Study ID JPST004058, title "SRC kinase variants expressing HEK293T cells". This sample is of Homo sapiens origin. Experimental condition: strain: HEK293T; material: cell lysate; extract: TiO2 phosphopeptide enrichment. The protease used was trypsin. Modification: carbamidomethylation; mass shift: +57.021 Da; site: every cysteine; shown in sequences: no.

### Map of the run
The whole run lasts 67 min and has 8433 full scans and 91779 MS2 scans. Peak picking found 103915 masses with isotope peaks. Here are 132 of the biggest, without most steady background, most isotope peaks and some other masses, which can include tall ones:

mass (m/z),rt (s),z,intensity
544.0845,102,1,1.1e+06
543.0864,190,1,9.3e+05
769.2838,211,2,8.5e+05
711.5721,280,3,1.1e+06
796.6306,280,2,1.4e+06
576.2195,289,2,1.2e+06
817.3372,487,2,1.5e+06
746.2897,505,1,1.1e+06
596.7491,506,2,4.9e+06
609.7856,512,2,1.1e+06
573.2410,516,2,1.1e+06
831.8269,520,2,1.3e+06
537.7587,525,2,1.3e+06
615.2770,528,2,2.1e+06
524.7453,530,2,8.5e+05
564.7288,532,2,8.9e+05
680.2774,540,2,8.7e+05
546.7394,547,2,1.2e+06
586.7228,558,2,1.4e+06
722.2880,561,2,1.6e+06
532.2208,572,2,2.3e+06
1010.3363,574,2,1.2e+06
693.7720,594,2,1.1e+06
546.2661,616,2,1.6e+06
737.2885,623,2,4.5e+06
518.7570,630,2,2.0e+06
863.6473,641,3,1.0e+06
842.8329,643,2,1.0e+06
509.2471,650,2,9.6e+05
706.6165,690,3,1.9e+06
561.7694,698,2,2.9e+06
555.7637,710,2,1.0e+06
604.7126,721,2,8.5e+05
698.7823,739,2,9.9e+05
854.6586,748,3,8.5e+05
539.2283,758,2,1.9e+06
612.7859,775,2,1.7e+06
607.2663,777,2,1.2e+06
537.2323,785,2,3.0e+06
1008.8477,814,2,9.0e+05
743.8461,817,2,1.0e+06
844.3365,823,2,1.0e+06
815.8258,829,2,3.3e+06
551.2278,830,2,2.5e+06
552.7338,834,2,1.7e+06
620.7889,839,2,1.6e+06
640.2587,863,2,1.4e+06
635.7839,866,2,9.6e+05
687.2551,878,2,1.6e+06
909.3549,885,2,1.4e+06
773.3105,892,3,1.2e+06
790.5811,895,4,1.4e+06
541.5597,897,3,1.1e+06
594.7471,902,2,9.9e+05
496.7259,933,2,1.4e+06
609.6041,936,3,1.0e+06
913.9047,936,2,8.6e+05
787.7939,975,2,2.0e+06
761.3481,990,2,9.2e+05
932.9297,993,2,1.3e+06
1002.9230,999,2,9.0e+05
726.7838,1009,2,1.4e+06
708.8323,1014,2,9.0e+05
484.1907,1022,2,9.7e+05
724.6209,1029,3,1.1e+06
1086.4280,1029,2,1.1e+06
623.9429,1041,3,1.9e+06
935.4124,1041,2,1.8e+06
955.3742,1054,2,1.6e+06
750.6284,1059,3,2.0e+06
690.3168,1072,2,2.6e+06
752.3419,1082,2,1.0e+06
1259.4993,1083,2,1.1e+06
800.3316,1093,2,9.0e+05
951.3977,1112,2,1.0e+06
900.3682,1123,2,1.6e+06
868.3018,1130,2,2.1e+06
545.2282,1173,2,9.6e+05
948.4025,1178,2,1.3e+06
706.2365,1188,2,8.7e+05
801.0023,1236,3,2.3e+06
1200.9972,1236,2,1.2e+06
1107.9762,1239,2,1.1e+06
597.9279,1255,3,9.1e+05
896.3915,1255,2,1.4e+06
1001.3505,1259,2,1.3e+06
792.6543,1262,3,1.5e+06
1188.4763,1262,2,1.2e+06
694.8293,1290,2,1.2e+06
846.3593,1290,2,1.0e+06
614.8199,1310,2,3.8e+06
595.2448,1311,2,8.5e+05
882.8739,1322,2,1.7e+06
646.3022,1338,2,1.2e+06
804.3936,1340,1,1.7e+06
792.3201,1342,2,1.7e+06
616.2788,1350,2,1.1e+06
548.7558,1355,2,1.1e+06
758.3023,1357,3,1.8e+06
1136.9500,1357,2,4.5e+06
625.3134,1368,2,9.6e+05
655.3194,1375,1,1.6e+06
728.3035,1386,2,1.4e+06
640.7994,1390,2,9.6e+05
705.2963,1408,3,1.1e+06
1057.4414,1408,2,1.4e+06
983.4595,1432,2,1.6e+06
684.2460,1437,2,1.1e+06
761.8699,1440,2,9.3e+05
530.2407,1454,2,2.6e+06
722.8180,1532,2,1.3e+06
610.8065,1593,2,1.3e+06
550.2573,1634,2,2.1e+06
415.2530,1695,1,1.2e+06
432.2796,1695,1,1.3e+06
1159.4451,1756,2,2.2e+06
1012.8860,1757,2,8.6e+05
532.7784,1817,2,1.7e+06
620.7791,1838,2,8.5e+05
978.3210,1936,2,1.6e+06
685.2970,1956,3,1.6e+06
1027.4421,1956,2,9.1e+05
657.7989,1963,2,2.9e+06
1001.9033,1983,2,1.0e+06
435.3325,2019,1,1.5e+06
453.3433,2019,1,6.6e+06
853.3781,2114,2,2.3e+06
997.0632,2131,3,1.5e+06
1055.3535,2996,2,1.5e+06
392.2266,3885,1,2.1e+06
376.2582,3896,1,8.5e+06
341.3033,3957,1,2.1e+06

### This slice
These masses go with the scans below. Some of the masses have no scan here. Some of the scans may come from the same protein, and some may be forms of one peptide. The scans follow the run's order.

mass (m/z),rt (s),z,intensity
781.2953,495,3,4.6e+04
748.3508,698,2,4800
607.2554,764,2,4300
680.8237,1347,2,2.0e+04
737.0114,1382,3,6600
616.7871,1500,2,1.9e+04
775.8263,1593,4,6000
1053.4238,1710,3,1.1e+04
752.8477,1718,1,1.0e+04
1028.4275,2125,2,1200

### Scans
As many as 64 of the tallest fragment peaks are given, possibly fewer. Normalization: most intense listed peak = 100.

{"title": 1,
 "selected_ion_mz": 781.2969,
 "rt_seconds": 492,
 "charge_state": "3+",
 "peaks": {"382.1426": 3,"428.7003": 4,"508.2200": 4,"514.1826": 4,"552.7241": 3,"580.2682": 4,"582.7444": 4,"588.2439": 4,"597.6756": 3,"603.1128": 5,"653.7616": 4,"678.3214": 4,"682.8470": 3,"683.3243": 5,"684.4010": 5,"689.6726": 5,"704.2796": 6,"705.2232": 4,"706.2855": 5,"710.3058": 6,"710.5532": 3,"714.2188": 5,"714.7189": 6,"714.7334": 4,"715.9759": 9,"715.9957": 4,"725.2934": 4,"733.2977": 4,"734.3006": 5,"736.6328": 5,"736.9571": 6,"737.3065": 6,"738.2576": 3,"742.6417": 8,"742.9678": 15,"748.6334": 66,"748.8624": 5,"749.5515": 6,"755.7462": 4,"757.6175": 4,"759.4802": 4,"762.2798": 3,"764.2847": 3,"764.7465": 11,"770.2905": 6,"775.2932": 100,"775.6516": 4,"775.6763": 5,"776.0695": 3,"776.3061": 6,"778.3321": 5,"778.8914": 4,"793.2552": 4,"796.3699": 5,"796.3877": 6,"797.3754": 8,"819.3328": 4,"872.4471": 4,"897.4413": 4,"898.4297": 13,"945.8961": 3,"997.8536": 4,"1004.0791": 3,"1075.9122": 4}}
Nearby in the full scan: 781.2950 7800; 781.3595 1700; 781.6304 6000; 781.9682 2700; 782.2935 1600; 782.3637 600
Fragment assignments: -
Best match: none found

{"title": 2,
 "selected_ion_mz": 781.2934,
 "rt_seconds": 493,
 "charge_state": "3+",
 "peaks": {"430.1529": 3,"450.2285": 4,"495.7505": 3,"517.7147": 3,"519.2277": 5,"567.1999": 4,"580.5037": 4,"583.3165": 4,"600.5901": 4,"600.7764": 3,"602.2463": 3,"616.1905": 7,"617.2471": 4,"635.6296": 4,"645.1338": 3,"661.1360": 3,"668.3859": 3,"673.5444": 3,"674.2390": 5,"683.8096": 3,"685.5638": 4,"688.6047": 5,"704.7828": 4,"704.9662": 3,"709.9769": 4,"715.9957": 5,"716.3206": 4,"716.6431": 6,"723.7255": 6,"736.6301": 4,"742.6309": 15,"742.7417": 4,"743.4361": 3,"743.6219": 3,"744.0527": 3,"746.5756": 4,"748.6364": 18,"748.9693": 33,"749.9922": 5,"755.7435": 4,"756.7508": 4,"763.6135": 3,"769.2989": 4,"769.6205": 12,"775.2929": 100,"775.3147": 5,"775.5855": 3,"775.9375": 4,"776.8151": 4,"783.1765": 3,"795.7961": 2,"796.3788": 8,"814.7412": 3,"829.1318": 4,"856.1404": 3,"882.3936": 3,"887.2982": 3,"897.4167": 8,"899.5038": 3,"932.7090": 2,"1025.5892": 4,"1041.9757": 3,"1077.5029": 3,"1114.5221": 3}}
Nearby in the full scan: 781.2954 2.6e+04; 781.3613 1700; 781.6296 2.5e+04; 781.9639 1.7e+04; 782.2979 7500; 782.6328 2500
Fragment assignments:
450.2285	y4
796.3788	y8
897.4167	y9 +T
704.7828	y13++
674.2390	b11-H3PO4++
887.2982	b15-H2O++
748.6364	p-H3PO4+++
775.2929	p-H2O+++
748.9693	p-H3PO4+++ M+1
Best match: ERS(ph)RTGS(ph)ES(ph)SQTGTSTTSSR
How sure: 20%
Competing matches: ERS(ph)RTGSES(ph)S(ph)QTGTSTTSSR (10%); ERS(ph)RT(ph)GSES(ph)SQTGTSTTSSR (10%); ERSRT(ph)GS(ph)ES(ph)SQTGTSTTSSR (5%)
Source protein: Eukaryotic translation initiation factor 4B (EIF4B, P23588), if the peptide is right

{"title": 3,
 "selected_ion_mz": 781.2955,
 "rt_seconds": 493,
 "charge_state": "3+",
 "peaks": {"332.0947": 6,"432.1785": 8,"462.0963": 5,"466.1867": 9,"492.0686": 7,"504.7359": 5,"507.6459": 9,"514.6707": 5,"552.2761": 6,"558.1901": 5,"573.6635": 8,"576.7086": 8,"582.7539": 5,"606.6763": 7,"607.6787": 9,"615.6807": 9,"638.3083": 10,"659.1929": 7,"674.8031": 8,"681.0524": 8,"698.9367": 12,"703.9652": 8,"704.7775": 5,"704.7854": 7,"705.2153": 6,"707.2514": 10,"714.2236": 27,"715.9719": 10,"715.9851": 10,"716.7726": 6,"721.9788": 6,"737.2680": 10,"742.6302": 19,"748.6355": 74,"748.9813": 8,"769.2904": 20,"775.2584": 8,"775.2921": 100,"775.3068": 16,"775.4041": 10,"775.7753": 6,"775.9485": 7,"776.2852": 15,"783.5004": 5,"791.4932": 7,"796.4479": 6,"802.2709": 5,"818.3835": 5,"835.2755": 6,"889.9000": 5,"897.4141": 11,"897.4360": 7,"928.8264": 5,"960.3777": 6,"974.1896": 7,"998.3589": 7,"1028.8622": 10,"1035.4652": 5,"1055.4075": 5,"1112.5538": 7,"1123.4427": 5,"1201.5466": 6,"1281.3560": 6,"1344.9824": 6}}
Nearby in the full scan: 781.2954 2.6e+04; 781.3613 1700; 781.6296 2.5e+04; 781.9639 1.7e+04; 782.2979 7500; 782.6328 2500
Fragment assignments:
638.3083	y6
897.4360	y9 +TGT
1028.8622	y18++
507.6459	b7++
615.6807	b9++ +ES
659.1929	b10++ +S
802.2709	b13++ +QTG
504.7359	y10-NH3++
606.6763	b9-H2O++
714.2236	b11-H2O++
748.6355	p-H3PO4+++
775.2921	p-H2O+++
Best match: ERS(ph)RT(ph)GS(ph)ESSQTGTSTTSSR
How sure: 15%
Competing matches: ERS(ph)RTGS(ph)ES(ph)SQTGTSTTSSR (15%); ERSRT(ph)GS(ph)ES(ph)SQTGTSTTSSR (5%); ERS(ph)RT(ph)GSES(ph)SQTGTSTTSSR (5%)
Source protein: Eukaryotic translation initiation factor 4B (EIF4B, P23588), if the peptide is right

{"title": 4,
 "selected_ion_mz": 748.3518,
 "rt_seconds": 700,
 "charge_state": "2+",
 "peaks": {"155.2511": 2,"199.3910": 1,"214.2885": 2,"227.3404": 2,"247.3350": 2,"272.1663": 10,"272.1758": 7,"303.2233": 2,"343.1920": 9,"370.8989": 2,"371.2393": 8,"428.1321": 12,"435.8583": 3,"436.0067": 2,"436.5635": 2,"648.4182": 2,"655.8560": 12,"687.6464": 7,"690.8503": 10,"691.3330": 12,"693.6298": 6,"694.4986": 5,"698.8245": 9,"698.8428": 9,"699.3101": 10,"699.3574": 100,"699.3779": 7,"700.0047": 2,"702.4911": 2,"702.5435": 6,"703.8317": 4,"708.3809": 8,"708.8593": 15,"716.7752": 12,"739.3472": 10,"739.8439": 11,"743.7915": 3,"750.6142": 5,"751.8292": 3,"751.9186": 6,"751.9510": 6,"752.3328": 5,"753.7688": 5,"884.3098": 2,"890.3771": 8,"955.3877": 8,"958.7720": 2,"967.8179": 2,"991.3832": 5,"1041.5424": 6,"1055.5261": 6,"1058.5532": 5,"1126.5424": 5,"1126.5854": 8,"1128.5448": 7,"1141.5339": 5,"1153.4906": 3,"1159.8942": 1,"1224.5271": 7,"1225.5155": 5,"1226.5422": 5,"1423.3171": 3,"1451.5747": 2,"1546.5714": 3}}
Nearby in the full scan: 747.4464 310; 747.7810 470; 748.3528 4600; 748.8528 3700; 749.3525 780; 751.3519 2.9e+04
Fragment assignments:
272.1758	y2 +PR
1153.4906	y9
343.1920	b3 +DKV
1224.5271	b10
1055.5261	y9-H3PO4
1126.5424	b10-H3PO4
699.3574	p-H3PO4++
739.3472	p-H2O++
739.8439	p-NH3++
Best match: DKVEENSVRS(ph)PR
How sure: 50%
Competing matches: DKVEENS(ph)VRSPR (10%)
Source protein: PHD finger protein 3 (PHF3, Q92576), if the peptide is right

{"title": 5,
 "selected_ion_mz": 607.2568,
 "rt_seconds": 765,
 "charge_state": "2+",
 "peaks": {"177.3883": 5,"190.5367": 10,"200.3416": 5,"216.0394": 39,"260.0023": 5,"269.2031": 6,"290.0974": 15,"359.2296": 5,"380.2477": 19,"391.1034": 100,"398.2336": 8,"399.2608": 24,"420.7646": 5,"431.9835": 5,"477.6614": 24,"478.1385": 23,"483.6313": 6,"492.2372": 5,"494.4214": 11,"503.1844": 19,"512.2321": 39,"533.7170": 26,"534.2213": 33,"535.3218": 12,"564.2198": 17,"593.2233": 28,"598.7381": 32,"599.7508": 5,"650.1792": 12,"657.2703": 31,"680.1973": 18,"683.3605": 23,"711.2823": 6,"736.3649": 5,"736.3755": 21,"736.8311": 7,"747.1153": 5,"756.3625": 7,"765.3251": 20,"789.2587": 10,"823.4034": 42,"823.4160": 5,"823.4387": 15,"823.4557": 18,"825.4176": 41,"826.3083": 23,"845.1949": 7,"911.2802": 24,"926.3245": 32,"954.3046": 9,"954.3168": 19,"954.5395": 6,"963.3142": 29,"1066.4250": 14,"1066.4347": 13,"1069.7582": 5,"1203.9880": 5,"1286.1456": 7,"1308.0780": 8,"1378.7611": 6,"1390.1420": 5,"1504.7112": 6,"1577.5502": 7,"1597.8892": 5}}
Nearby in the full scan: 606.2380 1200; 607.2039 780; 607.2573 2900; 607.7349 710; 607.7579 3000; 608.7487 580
Fragment assignments:
736.3755	y6
823.4034	y7 +S
1066.4347	y8 +Y(ph)
533.7170	y8++
391.1034	b2 +FY(ph)
478.1385	b3 +S
680.1973	b5 +DS
954.3168	b7 +HH
477.6614	b7++
926.3245	a7
598.7381	p-NH3++
290.0974	internal SDS
534.2213	y8++ M+1
Best match: FY(ph)SDSHHLK
How sure: 99%
Source protein: PHD finger protein 3 (PHF3, Q92576)

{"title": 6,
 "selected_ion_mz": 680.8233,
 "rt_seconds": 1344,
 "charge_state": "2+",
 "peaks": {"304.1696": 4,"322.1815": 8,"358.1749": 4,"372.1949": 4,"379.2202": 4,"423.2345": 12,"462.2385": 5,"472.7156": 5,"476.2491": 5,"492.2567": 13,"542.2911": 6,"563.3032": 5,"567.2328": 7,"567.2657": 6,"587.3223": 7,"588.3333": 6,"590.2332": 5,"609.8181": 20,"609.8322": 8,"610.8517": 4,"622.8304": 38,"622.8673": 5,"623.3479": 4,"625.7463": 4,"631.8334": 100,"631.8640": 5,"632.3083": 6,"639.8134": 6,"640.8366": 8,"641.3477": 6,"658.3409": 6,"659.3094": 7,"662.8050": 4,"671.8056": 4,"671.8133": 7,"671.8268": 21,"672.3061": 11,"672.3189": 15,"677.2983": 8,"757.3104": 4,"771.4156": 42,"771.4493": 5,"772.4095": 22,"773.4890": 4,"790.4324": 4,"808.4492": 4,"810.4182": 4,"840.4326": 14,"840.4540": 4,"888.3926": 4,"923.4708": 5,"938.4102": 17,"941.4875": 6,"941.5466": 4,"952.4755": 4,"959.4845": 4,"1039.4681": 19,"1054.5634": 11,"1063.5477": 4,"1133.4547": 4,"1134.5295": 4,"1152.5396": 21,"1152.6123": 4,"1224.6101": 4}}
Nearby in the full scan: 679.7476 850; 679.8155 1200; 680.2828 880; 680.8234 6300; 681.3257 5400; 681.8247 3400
Fragment assignments:
587.3223	y6
771.4156	y8 +PS
938.4102	y9 +S(ph)
1152.5396	y11 +LT
423.2345	b4
590.2332	b5 +S(ph)
472.7156	b9++
840.4326	y9-H3PO4
941.4875	y10-H3PO4
1054.5634	y11-H3PO4
1134.5295	y11-H2O
563.3032	y12-H3PO4++
492.2567	b5-H3PO4
631.8334	p-H3PO4++
671.8133	p-H2O++
672.3061	p-NH3++
Best match: HALTS(ph)PSLGGQGR
How sure: 99%
Source protein: Protein Smaug homolog 2 (SAMD4B, Q5PRF9)

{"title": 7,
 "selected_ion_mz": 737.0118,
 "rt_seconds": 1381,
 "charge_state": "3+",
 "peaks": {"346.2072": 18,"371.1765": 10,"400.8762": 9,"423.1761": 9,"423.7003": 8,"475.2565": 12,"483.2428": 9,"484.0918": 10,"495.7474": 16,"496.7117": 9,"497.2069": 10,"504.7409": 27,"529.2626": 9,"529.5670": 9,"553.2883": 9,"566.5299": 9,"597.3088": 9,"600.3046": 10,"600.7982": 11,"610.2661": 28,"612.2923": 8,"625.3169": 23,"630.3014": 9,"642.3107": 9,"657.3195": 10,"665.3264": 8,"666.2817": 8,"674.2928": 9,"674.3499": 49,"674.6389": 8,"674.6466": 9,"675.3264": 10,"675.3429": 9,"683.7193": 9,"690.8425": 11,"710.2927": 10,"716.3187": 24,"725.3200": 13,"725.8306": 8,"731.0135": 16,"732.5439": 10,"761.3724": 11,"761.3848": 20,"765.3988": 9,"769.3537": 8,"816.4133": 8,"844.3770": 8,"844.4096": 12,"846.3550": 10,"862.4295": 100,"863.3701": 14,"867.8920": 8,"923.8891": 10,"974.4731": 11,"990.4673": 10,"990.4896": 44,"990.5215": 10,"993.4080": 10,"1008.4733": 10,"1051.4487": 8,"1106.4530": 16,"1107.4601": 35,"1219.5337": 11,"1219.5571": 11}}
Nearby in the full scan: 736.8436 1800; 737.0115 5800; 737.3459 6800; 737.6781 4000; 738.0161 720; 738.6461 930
Fragment assignments:
346.2072	y3 +QAK
475.2565	y4 +E
674.3499	y6 +QA
761.3848	y7 +S
862.4295	y8 +T
990.4896	y9 +Q
495.7474	y9++
863.3701	b8
1106.4530	b10 +EN
1219.5337	b11 +I
529.2626	y5-NH3
657.3195	y6-NH3
844.4096	y8-H2O
600.3046	y11-H2O++
600.7982	y11-NH3++
665.3264	y12-NH3++
765.3988	b8-H3PO4
1008.4733	b10-H3PO4
731.0135	p-H2O+++
Best match: VAQNS(ph)PSVENIQTSQAEQAK
How sure: 70%
Competing matches: VAQNSPS(ph)VENIQTSQAEQAK (15%)
Source protein: PHD finger protein 3 (PHF3, Q92576)

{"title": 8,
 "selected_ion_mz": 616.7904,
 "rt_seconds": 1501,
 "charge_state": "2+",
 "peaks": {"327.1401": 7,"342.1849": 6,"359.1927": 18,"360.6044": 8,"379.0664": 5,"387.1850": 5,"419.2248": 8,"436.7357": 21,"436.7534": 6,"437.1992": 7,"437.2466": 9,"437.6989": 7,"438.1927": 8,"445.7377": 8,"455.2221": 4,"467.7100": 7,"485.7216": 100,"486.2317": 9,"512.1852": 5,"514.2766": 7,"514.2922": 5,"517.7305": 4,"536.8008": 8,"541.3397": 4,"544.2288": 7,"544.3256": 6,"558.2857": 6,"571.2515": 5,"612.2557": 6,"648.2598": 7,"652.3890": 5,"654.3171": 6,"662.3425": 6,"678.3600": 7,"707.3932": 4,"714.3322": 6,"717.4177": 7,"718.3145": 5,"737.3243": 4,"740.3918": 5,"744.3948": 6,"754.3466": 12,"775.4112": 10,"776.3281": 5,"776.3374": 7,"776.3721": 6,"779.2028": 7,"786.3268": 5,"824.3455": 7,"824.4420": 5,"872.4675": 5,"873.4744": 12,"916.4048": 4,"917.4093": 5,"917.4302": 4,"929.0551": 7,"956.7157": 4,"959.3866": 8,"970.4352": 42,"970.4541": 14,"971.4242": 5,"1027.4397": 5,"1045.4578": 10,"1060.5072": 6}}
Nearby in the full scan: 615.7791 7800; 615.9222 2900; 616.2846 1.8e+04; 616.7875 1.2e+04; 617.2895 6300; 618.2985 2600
Fragment assignments:
359.1927	y3 +PDK
776.3374	y6 +HLS(ph)
437.1992	y7++ +P
970.4352	y8 +P
485.7216	y8++
707.3932	b6
437.6989	b7++ +S(ph)
971.4242	b8 +P
486.2317	b8++
678.3600	y6-H3PO4
775.4112	y7-H3PO4
872.4675	y8-H3PO4
436.7357	y8-H3PO4++
342.1849	b3-H2O
873.4744	b8-H3PO4
612.2557	internal PPHLS(ph)
Best match: YVPPHLS(ph)PDK
How sure: 99%
Source protein: Poly(ADP-ribose) glycohydrolase (PARG, Q86W56)

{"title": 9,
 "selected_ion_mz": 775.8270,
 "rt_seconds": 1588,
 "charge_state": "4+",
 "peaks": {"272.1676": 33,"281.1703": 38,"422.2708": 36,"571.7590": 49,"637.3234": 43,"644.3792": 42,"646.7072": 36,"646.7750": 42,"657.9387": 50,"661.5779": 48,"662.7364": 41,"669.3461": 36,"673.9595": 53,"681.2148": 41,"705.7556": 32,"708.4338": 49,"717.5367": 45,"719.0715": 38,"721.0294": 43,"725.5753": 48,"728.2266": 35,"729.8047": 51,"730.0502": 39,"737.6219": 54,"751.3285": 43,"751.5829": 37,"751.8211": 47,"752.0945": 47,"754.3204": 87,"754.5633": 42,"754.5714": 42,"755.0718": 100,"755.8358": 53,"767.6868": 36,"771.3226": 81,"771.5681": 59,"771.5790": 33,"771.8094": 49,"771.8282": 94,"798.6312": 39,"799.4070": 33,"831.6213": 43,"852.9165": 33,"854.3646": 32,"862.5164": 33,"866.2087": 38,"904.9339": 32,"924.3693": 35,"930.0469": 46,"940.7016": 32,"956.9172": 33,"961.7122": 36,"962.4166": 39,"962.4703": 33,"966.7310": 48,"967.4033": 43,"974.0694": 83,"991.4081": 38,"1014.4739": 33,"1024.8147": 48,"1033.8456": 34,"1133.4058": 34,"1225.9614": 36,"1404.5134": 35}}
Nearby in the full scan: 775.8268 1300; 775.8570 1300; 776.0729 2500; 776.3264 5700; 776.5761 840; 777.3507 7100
Fragment assignments:
708.4338	y6
904.9339	y15++
962.4703	y16++ +D
646.7072	b11++
852.9165	y14-NH3++
681.2148	b12-H2O++
705.7556	b13-H3PO4++
751.3285	p-H3PO4++++
771.3226	p-H2O++++
771.5681	p-NH3++++
751.5829	p-H3PO4++++ M+1
771.5790	p-H2O++++ M+1
771.8282	p-H2O++++ M+2
Best match: S(ph)PQNDDHSDTDSEENRDNQQFLTTVK
How sure: 50%
Competing matches: SPQNDDHS(ph)DTDSEENRDNQQFLTTVK (5%)
Source protein: Poly(ADP-ribose) glycohydrolase (PARG, Q86W56), if the peptide is right

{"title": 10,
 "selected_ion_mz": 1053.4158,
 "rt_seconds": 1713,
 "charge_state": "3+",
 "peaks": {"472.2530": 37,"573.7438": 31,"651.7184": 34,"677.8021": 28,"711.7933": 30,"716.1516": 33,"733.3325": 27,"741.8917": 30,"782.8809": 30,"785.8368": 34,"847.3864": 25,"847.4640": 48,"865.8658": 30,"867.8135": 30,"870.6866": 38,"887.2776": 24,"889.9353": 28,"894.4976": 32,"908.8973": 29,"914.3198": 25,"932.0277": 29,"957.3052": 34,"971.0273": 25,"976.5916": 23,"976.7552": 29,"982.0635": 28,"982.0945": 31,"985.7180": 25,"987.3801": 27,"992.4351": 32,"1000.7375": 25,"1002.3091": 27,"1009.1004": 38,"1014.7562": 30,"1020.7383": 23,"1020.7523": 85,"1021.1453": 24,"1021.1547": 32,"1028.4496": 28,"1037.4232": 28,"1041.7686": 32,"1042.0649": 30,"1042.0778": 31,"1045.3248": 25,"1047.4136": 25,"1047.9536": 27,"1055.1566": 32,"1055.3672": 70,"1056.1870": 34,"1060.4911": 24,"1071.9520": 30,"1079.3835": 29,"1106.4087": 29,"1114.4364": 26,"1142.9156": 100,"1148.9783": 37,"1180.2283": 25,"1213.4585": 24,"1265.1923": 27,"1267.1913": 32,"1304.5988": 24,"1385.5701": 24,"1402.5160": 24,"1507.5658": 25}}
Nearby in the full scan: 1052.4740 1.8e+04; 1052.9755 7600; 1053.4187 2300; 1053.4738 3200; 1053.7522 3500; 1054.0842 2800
Fragment assignments:
472.2530	y4
733.3325	y6 +CT
1106.4087	y20++
1060.4911	b9
1304.5988	b11 +ED
1213.4585	b22++
573.7438	y11-H3PO4++
1402.5160	y25-NH3++
908.8973	b17-H3PO4++
1020.7523	p-H3PO4+++
1047.4136	p-H2O+++
Best match: LSHEDDHILEDAGSS(ph)DISS(ph)DAACTNPNK
How sure: 20%
Competing matches: LSHEDDHILEDAGSS(ph)DIS(ph)SDAACTNPNK (10%); LSHEDDHILEDAGS(ph)SDISS(ph)DAACTNPNK (10%); LSHEDDHILEDAGSSDIS(ph)S(ph)DAACTNPNK (10%)
Source protein: PHD finger protein 3 (PHF3, Q92576), if the peptide is right

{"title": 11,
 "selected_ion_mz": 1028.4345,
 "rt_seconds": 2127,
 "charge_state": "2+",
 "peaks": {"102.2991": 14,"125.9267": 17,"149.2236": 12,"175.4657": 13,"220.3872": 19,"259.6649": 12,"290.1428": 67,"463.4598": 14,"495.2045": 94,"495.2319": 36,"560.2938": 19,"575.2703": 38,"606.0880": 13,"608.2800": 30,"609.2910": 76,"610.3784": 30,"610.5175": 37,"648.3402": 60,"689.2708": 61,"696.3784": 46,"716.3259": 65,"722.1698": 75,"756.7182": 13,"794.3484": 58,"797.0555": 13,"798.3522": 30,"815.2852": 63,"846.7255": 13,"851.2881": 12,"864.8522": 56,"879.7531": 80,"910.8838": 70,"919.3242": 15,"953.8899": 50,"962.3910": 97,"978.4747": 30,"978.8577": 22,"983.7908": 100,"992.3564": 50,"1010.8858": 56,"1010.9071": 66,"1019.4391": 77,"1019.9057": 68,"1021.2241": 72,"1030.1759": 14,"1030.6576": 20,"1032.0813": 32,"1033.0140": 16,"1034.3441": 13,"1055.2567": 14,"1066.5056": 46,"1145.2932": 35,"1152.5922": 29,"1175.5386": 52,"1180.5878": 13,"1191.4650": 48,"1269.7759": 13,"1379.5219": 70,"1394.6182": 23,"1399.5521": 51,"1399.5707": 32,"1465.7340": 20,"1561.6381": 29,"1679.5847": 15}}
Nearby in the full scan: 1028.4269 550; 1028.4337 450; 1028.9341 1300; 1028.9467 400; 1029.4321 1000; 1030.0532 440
Fragment assignments:
495.2045	y5
608.2800	y6 +L
794.3484	y8 +DA
978.4747	y10 +IA
1191.4650	b10
689.2708	b12++ +AD
1561.6381	b14 +AL
962.3910	b18++
953.8899	b18-NH3++
1019.4391	p-H2O++
1019.9057	p-NH3++
Best match: KHSDNEAES(ph)IADALSSTSN
How sure: 30%
Competing matches: KHS(ph)DNEAESIADALSSTSN (15%)
Source protein: PHD finger protein 3 (PHF3, Q92576), if the peptide is right

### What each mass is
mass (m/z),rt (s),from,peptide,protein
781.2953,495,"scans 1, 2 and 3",ERS(ph)RTGS(ph)ES(ph)SQTGTSTTSSR (only a guess),"EIF4B, if the peptide is right"
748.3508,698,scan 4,DKVEENSVRS(ph)PR (uncertain),"PHF3, if the peptide is right"
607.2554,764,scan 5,FY(ph)SDSHHLK,PHF3
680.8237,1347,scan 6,HALTS(ph)PSLGGQGR,SAMD4B
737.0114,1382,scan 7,VAQNS(ph)PSVENIQTSQAEQAK (site uncertain),PHF3
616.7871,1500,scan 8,YVPPHLS(ph)PDK,PARG
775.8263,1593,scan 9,S(ph)PQNDDHSDTDSEENRDNQQFLTTVK (uncertain),"PARG, if the peptide is right"
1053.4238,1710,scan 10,LSHEDDHILEDAGSS(ph)DISS(ph)DAACTNPNK (only a guess),"PHF3, if the peptide is right"
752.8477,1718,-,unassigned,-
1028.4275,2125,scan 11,KHSDNEAES(ph)IADALSSTSN (only a guess),"PHF3, if the peptide is right"

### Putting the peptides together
- Scans 5 and 7: 2 peptides of PHD finger protein 3 (PHF3, Q92576). These scans cover residues 1718-1737 and 1923-1931 of its 2039 residues. Scans 4, 10 and 11 may belong here too.